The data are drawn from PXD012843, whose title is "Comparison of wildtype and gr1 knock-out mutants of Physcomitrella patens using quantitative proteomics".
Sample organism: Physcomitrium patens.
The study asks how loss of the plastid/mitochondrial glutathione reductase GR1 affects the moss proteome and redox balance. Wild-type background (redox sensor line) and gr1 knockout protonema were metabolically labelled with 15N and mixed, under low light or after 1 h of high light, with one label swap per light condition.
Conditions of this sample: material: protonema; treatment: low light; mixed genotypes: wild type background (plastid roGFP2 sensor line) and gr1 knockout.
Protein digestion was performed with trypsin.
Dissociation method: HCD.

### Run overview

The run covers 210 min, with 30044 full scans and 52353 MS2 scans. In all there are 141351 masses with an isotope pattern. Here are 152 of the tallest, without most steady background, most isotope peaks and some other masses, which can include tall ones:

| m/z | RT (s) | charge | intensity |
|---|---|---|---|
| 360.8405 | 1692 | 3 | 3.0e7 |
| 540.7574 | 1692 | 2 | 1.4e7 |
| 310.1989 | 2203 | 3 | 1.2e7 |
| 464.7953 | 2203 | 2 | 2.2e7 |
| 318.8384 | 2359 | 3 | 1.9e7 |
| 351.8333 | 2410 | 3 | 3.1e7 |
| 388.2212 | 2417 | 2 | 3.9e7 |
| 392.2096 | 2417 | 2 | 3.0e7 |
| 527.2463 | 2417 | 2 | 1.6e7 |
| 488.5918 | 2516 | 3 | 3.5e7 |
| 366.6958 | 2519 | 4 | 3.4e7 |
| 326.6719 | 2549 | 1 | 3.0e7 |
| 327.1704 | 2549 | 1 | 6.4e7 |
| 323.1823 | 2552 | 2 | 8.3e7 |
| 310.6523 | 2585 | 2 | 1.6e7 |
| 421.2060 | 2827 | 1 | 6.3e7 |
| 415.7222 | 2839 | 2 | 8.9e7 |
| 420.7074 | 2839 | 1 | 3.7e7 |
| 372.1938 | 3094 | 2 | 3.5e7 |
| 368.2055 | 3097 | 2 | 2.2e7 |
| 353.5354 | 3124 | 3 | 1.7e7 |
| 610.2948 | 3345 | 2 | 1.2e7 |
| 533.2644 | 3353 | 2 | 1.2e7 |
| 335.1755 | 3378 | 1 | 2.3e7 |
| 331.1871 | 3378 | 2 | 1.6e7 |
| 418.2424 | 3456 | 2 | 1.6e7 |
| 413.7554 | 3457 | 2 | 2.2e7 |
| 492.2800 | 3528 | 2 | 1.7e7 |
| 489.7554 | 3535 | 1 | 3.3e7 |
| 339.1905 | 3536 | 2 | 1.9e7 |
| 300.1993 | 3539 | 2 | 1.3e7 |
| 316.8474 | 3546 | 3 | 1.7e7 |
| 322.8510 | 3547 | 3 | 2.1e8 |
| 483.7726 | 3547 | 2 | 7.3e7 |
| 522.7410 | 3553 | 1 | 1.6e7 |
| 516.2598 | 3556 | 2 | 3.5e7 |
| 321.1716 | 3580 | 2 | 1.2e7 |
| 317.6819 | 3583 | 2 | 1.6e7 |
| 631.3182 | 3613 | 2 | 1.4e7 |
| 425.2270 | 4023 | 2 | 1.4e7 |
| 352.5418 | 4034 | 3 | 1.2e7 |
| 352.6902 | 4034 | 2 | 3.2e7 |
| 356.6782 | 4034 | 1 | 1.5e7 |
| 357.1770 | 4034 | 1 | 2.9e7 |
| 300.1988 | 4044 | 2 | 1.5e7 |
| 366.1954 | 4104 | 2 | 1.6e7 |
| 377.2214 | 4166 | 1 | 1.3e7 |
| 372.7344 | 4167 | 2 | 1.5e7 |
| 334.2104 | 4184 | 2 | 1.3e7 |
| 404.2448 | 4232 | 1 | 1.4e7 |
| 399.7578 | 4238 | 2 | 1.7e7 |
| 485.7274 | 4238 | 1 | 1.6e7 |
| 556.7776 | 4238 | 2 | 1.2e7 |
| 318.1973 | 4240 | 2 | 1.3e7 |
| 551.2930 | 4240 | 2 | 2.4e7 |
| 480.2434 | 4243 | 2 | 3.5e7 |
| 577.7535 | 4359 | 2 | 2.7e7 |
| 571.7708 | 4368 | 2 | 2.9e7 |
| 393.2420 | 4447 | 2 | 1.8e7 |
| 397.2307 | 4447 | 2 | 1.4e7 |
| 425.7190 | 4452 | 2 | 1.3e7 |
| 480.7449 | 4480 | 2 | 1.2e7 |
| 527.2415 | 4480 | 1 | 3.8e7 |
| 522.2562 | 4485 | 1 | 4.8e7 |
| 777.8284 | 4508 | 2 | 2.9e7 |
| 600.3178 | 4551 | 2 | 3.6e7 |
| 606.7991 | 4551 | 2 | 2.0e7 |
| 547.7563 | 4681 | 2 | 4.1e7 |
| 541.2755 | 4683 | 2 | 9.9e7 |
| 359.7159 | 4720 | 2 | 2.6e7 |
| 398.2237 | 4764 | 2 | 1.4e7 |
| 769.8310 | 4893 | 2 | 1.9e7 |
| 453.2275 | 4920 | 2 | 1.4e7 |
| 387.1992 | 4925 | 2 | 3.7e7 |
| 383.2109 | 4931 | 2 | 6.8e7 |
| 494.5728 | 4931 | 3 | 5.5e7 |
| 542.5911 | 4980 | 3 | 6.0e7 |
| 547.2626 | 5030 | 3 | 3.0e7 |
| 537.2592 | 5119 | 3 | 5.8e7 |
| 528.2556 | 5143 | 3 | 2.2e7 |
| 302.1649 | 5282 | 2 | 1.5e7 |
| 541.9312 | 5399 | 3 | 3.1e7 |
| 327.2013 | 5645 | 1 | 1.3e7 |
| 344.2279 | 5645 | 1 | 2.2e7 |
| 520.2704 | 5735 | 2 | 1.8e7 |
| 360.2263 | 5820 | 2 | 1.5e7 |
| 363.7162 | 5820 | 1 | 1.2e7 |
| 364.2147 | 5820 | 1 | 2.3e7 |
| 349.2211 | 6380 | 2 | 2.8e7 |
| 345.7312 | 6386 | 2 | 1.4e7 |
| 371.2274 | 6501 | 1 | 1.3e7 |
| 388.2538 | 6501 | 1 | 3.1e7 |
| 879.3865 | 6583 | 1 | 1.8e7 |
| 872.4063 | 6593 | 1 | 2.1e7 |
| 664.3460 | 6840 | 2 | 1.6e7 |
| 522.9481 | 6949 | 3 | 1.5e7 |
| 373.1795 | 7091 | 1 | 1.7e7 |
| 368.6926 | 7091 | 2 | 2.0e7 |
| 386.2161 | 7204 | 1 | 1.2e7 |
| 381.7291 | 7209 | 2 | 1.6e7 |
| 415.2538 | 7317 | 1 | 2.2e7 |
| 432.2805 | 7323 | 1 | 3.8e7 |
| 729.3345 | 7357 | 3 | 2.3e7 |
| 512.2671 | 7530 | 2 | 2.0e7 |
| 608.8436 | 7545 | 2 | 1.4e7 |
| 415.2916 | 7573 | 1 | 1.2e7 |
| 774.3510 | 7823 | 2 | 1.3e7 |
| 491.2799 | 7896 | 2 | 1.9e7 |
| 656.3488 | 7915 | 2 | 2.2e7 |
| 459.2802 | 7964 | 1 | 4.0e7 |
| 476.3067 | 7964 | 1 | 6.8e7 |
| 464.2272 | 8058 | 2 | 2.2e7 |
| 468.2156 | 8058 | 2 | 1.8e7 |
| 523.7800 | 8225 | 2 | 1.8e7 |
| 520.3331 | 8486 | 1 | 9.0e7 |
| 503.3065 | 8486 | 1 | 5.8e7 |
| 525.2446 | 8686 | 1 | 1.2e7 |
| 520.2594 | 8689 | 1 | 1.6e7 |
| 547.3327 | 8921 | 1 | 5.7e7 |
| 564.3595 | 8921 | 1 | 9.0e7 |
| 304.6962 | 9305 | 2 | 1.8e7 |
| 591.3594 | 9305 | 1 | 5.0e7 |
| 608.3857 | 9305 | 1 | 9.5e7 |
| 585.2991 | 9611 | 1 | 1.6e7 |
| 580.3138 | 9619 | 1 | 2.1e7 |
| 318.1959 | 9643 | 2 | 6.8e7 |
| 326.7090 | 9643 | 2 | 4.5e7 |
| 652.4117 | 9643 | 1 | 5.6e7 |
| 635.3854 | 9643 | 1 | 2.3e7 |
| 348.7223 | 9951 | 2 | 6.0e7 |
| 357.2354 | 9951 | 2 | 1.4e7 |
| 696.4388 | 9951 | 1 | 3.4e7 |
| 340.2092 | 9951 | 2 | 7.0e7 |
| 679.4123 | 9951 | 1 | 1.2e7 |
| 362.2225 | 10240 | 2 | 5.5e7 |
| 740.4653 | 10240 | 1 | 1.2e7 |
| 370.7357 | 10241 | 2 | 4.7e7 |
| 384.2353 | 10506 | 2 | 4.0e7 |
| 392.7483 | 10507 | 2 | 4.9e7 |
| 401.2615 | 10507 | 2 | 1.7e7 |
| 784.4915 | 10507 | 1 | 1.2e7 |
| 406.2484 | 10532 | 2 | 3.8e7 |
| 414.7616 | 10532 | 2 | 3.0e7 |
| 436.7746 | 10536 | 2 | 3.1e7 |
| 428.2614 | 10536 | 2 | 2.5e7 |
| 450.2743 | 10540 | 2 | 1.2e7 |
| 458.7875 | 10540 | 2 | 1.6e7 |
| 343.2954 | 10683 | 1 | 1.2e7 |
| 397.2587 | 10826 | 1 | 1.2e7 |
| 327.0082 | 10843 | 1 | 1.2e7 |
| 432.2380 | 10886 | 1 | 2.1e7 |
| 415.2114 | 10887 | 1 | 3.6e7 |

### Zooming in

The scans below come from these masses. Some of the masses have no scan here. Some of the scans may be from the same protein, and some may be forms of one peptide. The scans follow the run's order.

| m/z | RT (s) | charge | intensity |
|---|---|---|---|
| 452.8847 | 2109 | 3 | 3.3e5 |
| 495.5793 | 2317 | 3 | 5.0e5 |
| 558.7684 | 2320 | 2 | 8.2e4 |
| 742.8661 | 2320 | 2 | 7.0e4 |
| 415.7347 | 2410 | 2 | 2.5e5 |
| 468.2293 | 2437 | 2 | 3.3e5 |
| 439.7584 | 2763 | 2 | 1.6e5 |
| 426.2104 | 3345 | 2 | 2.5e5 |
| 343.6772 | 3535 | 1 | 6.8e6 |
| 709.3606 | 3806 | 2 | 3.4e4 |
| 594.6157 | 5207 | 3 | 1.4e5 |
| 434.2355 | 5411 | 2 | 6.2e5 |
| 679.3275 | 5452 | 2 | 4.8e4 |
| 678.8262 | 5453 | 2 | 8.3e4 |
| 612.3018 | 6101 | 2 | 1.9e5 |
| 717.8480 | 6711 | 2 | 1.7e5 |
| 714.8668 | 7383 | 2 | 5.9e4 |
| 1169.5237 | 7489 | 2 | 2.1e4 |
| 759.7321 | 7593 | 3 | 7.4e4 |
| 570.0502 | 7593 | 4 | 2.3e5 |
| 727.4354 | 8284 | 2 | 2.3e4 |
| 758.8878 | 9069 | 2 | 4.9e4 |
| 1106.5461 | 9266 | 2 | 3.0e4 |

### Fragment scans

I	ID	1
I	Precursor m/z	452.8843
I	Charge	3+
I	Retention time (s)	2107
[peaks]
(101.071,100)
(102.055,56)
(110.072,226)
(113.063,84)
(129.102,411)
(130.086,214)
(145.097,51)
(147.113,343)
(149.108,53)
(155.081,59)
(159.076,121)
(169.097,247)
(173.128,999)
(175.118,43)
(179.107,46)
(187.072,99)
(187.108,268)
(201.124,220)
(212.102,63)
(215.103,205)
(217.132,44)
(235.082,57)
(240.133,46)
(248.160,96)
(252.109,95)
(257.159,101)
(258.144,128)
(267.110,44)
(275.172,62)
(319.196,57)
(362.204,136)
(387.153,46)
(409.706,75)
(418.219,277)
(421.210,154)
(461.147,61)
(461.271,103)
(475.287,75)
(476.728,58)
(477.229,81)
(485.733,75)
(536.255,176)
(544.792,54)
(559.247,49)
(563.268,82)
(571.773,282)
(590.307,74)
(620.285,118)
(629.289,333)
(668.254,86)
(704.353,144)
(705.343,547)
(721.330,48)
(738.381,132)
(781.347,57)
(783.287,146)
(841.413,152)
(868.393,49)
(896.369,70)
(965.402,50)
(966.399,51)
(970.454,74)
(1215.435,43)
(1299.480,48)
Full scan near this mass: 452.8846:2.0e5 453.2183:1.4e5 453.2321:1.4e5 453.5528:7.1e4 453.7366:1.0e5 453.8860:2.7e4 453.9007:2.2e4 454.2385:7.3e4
Best hit: VDATEHNDLSQK - 99%
From: Protein disulfide-isomerase (LOC112288618, Q8LSK4)
Peak annotations: 101.071 Imm-Q | 102.055 Imm-E | 110.072 Imm-H | 129.102 y1-H2O | 130.086 y1-NH3 | 147.113 y1 | 159.076 internal DA-CO | 173.128 internal LS-CO | 187.072 internal DA | 187.108 a2 | 201.124 internal LS | 215.103 b2 | 252.109 internal HN | 257.159 y2-H2O | 258.144 a3 | 267.110 internal EH | 275.172 y2 | 362.204 y3 | 421.210 y7++ | 475.287 y4 | 476.728 y8-H2O++ | 485.733 y8++ | 536.255 y9++ | 563.268 y10-NH3++ | 571.773 y10++ | 590.307 y5 | 620.285 y11-H2O++ | 629.289 y11++ | 704.353 y6 | 841.413 y7 | 970.454 y8

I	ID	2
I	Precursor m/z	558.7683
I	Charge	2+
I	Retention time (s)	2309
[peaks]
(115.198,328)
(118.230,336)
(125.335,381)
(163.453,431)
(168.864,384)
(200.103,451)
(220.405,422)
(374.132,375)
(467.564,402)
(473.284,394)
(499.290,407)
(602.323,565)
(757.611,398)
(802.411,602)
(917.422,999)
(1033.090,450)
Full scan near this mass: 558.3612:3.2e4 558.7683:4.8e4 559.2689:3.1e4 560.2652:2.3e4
Best hit: AQDAEEGIQR - 90%
From: 26S proteasome non-ATPase regulatory subunit 2 homolog (LOC112272641, A0A2K1IZ44)
Peak annotations: 200.103 b2 | 473.284 y4 | 602.323 y5 | 802.411 y7 | 917.422 y8

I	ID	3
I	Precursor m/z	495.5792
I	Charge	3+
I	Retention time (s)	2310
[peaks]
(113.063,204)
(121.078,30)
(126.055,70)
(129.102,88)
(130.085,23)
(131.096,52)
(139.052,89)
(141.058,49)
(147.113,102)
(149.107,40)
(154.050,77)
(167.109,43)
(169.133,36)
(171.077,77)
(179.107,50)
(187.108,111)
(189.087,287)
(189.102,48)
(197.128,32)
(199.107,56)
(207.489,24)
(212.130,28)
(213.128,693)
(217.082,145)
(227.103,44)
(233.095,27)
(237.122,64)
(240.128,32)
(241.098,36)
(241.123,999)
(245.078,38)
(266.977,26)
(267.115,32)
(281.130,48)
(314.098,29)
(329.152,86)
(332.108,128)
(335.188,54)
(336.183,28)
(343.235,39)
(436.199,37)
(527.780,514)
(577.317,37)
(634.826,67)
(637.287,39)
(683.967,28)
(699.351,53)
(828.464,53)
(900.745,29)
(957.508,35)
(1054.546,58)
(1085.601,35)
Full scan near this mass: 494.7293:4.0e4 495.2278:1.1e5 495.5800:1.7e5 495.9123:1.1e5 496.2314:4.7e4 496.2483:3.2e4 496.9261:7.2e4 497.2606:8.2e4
Best hit: SEDVPEKNNEPVK - 99%
From: Protein disulfide-isomerase (LOC112288618, Q8LSK4)
Peak annotations: 129.102 y1-H2O | 130.085 y1-NH3 | 147.113 y1 | 189.087 a2 | 217.082 b2 | 314.098 b3-H2O | 332.108 b3 | 343.235 y3 | 527.780 y9++ | 577.317 y10++ | 634.826 y11++ | 699.351 y12++ | 828.464 y7 | 957.508 y8 | 1054.546 y9

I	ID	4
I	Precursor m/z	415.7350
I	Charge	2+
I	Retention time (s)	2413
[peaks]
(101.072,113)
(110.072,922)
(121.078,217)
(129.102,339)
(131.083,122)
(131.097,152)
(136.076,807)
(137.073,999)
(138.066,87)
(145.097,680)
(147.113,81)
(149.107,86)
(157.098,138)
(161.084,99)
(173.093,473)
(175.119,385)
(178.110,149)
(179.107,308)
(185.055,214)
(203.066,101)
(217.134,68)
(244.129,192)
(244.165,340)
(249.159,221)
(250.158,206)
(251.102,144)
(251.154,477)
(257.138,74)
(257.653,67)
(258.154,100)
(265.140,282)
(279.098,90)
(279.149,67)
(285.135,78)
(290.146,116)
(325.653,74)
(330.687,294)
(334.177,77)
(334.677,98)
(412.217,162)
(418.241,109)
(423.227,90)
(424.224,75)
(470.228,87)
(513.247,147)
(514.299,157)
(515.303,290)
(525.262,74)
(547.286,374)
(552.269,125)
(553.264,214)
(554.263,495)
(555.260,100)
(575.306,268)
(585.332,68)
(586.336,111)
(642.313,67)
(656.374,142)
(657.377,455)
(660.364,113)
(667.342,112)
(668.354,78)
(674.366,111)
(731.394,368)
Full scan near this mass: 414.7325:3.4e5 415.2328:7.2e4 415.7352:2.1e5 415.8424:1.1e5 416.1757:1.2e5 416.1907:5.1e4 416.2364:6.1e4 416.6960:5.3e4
Best hit: VGVTETPK - 90%
From: Formamidopyrimidine-DNA glycosylase catalytic domain-containing protein (LOC112285495, A0A2K1K8K5)
Peak annotations: 129.102 a2 | 147.113 y1 | 157.098 b2 | 244.165 y2 | 279.149 y5-H2O++ | 575.306 y5 | 674.366 y6 | 731.394 y7

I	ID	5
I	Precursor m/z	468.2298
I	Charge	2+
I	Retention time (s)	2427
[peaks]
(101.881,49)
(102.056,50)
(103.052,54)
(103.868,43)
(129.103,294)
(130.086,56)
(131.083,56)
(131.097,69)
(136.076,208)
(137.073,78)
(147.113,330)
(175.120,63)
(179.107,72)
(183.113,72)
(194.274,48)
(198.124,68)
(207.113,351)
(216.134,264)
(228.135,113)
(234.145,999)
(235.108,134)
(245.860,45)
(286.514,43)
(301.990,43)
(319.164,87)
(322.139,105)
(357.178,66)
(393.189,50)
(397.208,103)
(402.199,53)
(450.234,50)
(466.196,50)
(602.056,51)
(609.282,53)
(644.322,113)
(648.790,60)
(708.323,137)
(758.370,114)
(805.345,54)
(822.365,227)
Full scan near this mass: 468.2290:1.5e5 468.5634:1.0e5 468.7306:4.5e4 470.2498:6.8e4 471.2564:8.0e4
Best hit: INELM[+15.9949]GDK - 99%
From: phosphopyruvate hydratase (LOC112280227, A9RBJ9)
Peak annotations: 102.056 Imm-E | 129.103 y1-H2O | 130.086 y1-NH3 | 147.113 y1 | 228.135 b2 | 319.164 y3 | 357.178 b3 | 402.199 y4-CH4SO | 466.196 y4 | 644.322 y6-CH4SO | 708.323 y6 | 758.370 y7-CH4SO | 805.345 y7-NH3 | 822.365 y7

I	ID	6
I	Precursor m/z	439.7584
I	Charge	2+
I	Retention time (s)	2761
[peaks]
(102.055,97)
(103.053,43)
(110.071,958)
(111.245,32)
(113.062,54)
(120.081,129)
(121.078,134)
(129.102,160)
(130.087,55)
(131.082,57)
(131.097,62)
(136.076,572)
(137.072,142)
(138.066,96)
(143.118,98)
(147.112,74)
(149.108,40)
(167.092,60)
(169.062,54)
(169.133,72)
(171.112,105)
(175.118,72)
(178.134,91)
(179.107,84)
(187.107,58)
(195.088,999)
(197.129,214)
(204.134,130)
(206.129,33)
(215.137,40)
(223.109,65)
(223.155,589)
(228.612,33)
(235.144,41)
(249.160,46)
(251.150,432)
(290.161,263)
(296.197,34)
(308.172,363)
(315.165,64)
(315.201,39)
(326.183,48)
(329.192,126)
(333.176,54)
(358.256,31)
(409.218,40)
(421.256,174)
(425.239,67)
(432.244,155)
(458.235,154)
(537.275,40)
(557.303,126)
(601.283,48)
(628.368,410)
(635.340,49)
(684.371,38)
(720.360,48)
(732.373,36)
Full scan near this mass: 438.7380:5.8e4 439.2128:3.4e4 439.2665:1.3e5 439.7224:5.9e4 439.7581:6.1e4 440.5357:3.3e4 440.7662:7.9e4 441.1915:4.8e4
Best hit: HIPVVEGK - 99%
From: CBS domain-containing protein (LOC112293903, A9REC2)
Peak annotations: 102.055 Imm-E | 110.071 Imm-H | 129.102 y1-H2O | 130.087 y1-NH3 | 147.112 y1 | 187.107 y2-NH3 | 204.134 y2 | 215.137 b4-H2O++ | 223.155 a2 | 251.150 b2 | 296.197 internal PVV | 315.165 y3-H2O | 329.192 b6-H2O++ | 333.176 y3 | 425.239 internal PVVE | 432.244 y4 | 628.368 y6

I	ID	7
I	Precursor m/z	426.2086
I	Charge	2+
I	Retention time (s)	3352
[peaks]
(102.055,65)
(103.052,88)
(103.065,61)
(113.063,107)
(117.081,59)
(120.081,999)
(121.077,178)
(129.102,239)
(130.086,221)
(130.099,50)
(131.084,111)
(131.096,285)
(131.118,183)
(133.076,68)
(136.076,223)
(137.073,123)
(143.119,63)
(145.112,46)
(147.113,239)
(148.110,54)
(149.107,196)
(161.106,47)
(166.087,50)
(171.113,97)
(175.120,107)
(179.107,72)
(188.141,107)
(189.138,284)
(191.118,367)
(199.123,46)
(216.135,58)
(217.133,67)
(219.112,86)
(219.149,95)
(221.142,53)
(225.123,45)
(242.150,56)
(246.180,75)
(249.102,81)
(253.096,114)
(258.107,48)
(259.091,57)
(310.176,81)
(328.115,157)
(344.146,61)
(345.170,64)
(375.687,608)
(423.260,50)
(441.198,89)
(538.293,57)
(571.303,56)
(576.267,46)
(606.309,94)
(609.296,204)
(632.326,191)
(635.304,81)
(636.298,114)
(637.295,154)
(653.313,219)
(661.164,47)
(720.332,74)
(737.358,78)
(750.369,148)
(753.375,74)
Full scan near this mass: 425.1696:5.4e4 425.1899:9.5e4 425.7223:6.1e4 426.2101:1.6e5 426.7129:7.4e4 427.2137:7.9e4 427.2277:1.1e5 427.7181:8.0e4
Best hit: TPDDLYK - 90%
From: 26S proteasome non-ATPase regulatory subunit 2 homolog (LOC112272641, A0A2K1IZ44)
Peak annotations: 129.102 y1-H2O | 130.086 y1-NH3 | 136.076 Imm-Y | 147.113 y1 | 171.113 a2 | 310.176 y2 | 328.115 internal PDD | 344.146 internal DDL | 375.687 y6++ | 423.260 y3 | 441.198 internal PDDL | 538.293 y4 | 635.304 y5-H2O | 653.313 y5 | 750.369 y6

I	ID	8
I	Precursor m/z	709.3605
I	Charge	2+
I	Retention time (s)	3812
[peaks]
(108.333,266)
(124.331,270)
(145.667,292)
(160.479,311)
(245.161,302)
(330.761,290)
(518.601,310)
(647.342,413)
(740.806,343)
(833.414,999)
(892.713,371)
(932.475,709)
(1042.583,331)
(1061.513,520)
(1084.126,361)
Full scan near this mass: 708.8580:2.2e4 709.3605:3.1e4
Best hit: IGGQEVGEGSVQTR isolated at M+1 - 90%
From: Protein kinase domain-containing protein (LOC112276100, A0A2K1IIU2)
Peak annotations: 647.342 y6 | 833.414 y8 | 932.475 y9 | 1061.513 y10

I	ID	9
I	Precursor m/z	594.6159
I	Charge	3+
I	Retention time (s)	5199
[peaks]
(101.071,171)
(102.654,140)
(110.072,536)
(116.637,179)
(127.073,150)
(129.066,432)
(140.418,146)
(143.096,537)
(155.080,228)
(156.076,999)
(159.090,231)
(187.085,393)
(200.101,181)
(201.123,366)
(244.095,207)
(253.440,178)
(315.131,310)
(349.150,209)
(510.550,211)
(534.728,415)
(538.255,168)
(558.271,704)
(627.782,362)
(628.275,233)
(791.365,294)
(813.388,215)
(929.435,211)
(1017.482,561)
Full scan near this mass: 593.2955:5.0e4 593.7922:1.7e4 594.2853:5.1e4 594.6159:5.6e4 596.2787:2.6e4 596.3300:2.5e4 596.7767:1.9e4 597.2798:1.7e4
Best hit: GAASELHKC[+57.0215]LEEDGHK isolated at M+1 - 35%; else another sequence or form - 65%
From: RNA helicase (LOC112285012, A0A2K1KBR9), if the peptide is right
Peak annotations: 101.071 a2 | 110.072 Imm-H | 129.066 b2 | 200.101 b3 | 349.150 y6-NH3++ | 558.271 y9++ | 791.365 y13++

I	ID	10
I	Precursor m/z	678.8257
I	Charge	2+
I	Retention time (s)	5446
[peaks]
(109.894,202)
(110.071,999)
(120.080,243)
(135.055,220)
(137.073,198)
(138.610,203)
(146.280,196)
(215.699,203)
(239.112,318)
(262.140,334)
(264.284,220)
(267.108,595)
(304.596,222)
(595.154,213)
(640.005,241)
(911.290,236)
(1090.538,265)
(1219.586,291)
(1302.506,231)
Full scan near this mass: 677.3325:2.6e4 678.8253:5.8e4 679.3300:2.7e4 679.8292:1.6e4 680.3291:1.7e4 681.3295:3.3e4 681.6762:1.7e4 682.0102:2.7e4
Best hit: HETIEVWAEDK - 75%; else another sequence or form - 25%
From: BTB domain-containing protein (LOC112290268, A0A2K1L7S7), if the peptide is right
Peak annotations: 110.071 Imm-H | 239.112 a2 | 262.140 y2 | 267.108 b2 | 1090.538 y9 | 1219.586 y10

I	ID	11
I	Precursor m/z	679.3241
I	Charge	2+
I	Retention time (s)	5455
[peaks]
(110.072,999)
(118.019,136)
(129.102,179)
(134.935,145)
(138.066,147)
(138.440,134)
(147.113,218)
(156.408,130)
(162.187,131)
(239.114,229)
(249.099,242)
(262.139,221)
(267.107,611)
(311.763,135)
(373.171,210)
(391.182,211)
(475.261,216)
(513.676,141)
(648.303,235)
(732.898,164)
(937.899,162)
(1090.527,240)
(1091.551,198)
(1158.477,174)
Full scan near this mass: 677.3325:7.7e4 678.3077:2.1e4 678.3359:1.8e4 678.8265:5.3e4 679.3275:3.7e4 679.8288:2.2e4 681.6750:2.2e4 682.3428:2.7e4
Best hit: HETIEVWAEDK isolated at M+1 - 99%
From: BTB domain-containing protein (LOC112290268, A0A2K1L7S7)
Peak annotations: 110.072 Imm-H | 129.102 y1-H2O | 147.113 y1 | 239.114 a2 | 249.099 b2-H2O | 262.139 y2 | 267.107 b2 | 373.171 y3-H2O | 391.182 y3 | 648.303 y5 | 1090.527 y9

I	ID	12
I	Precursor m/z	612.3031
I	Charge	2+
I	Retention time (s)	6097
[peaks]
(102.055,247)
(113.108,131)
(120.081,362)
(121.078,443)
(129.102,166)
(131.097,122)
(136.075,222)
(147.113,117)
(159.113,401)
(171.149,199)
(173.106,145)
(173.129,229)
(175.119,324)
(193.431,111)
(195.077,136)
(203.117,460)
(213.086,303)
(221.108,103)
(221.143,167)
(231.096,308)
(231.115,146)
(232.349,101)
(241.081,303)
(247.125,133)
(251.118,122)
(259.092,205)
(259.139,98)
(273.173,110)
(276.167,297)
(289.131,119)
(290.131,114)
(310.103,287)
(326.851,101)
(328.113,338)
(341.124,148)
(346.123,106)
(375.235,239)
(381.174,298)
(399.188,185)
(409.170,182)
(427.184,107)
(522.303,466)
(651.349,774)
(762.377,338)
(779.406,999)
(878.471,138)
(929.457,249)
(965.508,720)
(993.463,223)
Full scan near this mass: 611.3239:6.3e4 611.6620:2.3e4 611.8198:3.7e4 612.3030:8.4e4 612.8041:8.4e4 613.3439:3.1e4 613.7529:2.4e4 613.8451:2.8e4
Best hit: EESVQEFVTR - 90%
From: Protoporphyrinogen oxidase (LOC112286442, A0A2K1LAX3)
Peak annotations: 102.055 a1 | 120.081 Imm-F | 175.119 y1 | 231.096 a2 | 241.081 b2-H2O | 259.092 b2 | 259.139 y2-NH3 | 276.167 y2 | 328.113 b3-H2O | 346.123 b3 | 375.235 y3 | 427.184 b4-H2O | 522.303 y4 | 651.349 y5 | 762.377 y6-NH3 | 779.406 y6 | 878.471 y7 | 965.508 y8

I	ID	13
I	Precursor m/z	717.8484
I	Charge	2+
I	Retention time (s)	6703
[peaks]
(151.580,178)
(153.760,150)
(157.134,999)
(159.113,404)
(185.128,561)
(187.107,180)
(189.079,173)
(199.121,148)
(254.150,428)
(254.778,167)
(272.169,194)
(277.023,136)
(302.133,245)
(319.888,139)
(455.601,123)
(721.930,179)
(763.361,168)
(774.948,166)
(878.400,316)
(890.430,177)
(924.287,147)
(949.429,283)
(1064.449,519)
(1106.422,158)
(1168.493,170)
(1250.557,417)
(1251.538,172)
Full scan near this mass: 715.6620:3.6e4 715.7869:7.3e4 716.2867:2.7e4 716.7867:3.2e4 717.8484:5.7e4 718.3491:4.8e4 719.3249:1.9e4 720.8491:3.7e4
Best hit: AISVDADSEQFPR - 99%
From: Formamidopyrimidine-DNA glycosylase catalytic domain-containing protein (LOC112285495, A0A2K1K8K5)
Peak annotations: 157.134 a2 | 159.113 internal SV-CO | 185.128 b2 | 187.107 internal SV | 254.150 b3-H2O | 272.169 y2 | 302.133 internal SVD | 763.361 y6 | 878.400 y7 | 949.429 y8 | 1064.449 y9 | 1250.557 y11

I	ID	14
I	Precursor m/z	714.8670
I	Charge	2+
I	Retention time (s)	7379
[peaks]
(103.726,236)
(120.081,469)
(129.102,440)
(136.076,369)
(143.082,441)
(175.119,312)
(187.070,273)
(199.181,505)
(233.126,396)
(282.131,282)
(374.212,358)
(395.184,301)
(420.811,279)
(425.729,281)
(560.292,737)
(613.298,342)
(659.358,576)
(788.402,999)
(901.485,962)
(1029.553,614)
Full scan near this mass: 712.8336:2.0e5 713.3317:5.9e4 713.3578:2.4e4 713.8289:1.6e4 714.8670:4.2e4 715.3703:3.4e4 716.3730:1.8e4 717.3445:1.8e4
Best hit: AAAGEQLEVWAQR - 99%
From: SRP54-type proteins GTP-binding domain-containing protein (LOC112294564, A0A2K1J3Y4)
Peak annotations: 143.082 b2 | 175.119 y1 | 187.070 internal GE | 374.212 y3 | 560.292 y4 | 659.358 y5 | 788.402 y6 | 901.485 y7 | 1029.553 y8

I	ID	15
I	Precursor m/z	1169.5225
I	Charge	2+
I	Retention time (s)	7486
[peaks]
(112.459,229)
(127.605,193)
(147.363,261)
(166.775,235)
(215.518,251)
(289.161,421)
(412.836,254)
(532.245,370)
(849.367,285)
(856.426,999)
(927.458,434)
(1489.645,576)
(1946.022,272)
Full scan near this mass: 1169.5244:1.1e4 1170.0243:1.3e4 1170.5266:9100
Best hit: YGQDATNVGDEGGFAPNIQDNR - 60%; else another sequence or form - 40%
From: phosphopyruvate hydratase (LOC112280227, A9RBJ9), if the peptide is right
Peak annotations: 289.161 y2 | 532.245 y4 | 849.367 b8 | 856.426 y7 | 927.458 y8 | 1489.645 y14

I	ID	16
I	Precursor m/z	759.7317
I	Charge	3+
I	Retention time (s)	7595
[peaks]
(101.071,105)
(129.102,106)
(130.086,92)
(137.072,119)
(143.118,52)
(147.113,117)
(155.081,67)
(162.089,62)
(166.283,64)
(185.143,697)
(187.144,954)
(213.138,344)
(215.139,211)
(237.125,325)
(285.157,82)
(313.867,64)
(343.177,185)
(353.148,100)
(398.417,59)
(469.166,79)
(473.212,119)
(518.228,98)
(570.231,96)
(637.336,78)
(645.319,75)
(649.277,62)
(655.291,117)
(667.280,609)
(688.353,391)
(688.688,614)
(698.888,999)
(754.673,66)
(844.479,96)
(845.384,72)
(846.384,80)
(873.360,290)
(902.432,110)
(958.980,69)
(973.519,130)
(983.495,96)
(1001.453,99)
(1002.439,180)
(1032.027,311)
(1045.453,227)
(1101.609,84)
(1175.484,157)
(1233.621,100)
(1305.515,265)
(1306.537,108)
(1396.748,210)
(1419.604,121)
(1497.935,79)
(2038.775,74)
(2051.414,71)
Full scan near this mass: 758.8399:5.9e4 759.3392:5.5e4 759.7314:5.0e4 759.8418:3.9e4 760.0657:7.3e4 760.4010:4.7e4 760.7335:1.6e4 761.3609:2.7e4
Best hit: TLPGPYHDPPTKEEVNELLK - 90%
From: EF-hand domain-containing protein (LOC112289453, A9SEI6)
Peak annotations: 129.102 y1-H2O | 130.086 y1-NH3 | 147.113 y1 | 187.144 y3++ | 215.139 b2 | 667.280 internal PGPYHD | 688.353 y18+++ | 688.688 y18+++ M+1 | 698.888 y12++ | 844.479 y7 | 973.519 y8 | 983.495 y17++ | 1032.027 y18++ | 1101.609 y9 | 1396.748 y12

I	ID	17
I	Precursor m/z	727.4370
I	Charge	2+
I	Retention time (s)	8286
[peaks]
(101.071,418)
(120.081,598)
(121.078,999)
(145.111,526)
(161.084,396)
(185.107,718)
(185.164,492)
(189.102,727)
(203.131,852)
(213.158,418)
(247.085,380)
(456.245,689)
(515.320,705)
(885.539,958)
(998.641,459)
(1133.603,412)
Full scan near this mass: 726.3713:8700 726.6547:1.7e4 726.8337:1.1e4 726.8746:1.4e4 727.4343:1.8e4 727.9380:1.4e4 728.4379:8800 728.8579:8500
Best hit: IVDQLVIGTPGTLK - 45%; else IVDQIVIGTPGTLK - 45%
The sequence fits with Ile and with Leu.
From: RNA helicase (LOC112285012, A0A2K1KBR9)
Peak annotations (best match): 101.071 Imm-Q | 185.164 a2 | 213.158 b2 | 456.245 b4 | 515.320 y5 | 885.539 y9

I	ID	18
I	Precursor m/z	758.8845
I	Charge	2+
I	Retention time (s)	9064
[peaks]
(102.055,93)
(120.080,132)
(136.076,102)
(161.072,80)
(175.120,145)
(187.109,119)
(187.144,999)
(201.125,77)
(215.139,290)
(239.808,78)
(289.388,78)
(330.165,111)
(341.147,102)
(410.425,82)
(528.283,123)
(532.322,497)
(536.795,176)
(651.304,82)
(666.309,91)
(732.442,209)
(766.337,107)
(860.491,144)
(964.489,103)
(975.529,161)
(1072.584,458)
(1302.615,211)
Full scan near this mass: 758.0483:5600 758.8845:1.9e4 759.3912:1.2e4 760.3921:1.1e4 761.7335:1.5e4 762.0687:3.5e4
Best hit: TLDDPDQSLPFIR - 99%
From: Uroporphyrinogen decarboxylase (LOC112290427, A0A2K1JLF0)
Peak annotations: 120.080 Imm-F | 175.120 y1 | 187.144 a2 | 201.125 internal SL | 215.139 b2 | 330.165 b3 | 341.147 internal PDQ | 528.283 y9-NH3++ | 532.322 y4 | 536.795 y9++ | 732.442 y6 | 860.491 y7 | 975.529 y8 | 1072.584 y9 | 1302.615 y11

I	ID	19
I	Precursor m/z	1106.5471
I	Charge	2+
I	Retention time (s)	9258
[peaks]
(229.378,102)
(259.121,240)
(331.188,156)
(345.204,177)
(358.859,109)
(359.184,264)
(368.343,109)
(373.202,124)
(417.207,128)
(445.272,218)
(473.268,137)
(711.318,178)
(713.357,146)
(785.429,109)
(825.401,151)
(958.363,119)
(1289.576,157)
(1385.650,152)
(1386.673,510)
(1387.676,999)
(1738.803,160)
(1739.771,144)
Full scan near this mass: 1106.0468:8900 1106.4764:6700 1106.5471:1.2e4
Best hit: no confident match

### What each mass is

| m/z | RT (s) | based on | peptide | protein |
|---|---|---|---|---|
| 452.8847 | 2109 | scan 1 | VDATEHNDLSQK | Protein disulfide-isomerase (Q8LSK4) |
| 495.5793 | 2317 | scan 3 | SEDVPEKNNEPVK | Protein disulfide-isomerase (Q8LSK4) |
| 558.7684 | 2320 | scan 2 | AQDAEEGIQR | 26S proteasome non-ATPase regulatory subunit 2 homolog (A0A2K1IZ44) |
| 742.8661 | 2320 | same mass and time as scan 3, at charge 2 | SEDVPEKNNEPVK | Protein disulfide-isomerase (Q8LSK4) |
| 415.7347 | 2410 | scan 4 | VGVTETPK | Formamidopyrimidine-DNA glycosylase catalytic domain-containing protein (A0A2K1K8K5) |
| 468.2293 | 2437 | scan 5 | INELM[+15.9949]GDK | phosphopyruvate hydratase (A9RBJ9) |
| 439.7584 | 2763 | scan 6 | HIPVVEGK | CBS domain-containing protein (A9REC2) |
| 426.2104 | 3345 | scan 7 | TPDDLYK | 26S proteasome non-ATPase regulatory subunit 2 homolog (A0A2K1IZ44) |
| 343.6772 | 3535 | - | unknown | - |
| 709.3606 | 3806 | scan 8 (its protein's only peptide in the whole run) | IGGQEVGEGSVQTR isolated at M+1 | Protein kinase domain-containing protein (A0A2K1IIU2) (rests on one peptide) |
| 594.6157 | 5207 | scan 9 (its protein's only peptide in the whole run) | GAASELHKC[+57.0215]LEEDGHK isolated at M+1 (only a guess) | RNA helicase (A0A2K1KBR9), if the peptide is right (rests on one peptide) |
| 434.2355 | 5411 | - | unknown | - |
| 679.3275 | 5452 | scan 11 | HETIEVWAEDK isolated at M+1 | BTB domain-containing protein (A0A2K1L7S7) |
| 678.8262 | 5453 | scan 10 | HETIEVWAEDK (uncertain) | BTB domain-containing protein (A0A2K1L7S7), if the peptide is right |
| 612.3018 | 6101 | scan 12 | EESVQEFVTR | Protoporphyrinogen oxidase (A0A2K1LAX3) |
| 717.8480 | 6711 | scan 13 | AISVDADSEQFPR | Formamidopyrimidine-DNA glycosylase catalytic domain-containing protein (A0A2K1K8K5) |
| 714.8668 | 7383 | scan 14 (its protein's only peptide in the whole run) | AAAGEQLEVWAQR | SRP54-type proteins GTP-binding domain-containing protein (A0A2K1J3Y4) (rests on one peptide) |
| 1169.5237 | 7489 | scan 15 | YGQDATNVGDEGGFAPNIQDNR (uncertain) | phosphopyruvate hydratase (A9RBJ9), if the peptide is right |
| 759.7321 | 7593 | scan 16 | TLPGPYHDPPTKEEVNELLK | EF-hand domain-containing protein (A9SEI6) |
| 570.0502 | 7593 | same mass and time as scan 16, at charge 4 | TLPGPYHDPPTKEEVNELLK | EF-hand domain-containing protein (A9SEI6) |
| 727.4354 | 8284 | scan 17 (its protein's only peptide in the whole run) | IVDQLVIGTPGTLK (I or L uncertain) | RNA helicase (A0A2K1KBR9) (rests on one peptide) |
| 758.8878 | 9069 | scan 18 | TLDDPDQSLPFIR | Uroporphyrinogen decarboxylase (A0A2K1JLF0) |
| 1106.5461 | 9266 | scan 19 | unknown | - |

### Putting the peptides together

- Scans 1 and 3: 2 peptides of Protein disulfide-isomerase (LOC112288618, Q8LSK4). These scans cover residues 83-94 and 353-365 of its 524 residues.
- Scans 2 and 7: 2 peptides of 26S proteasome non-ATPase regulatory subunit 2 homolog (LOC112272641, A0A2K1IZ44). These scans cover residues 65-74 and 351-357 of its 903 residues.
- Scans 4 and 13: 2 peptides of Formamidopyrimidine-DNA glycosylase catalytic domain-containing protein (LOC112285495, A0A2K1K8K5). These scans cover residues 227-239 and 328-335 of its 506 residues.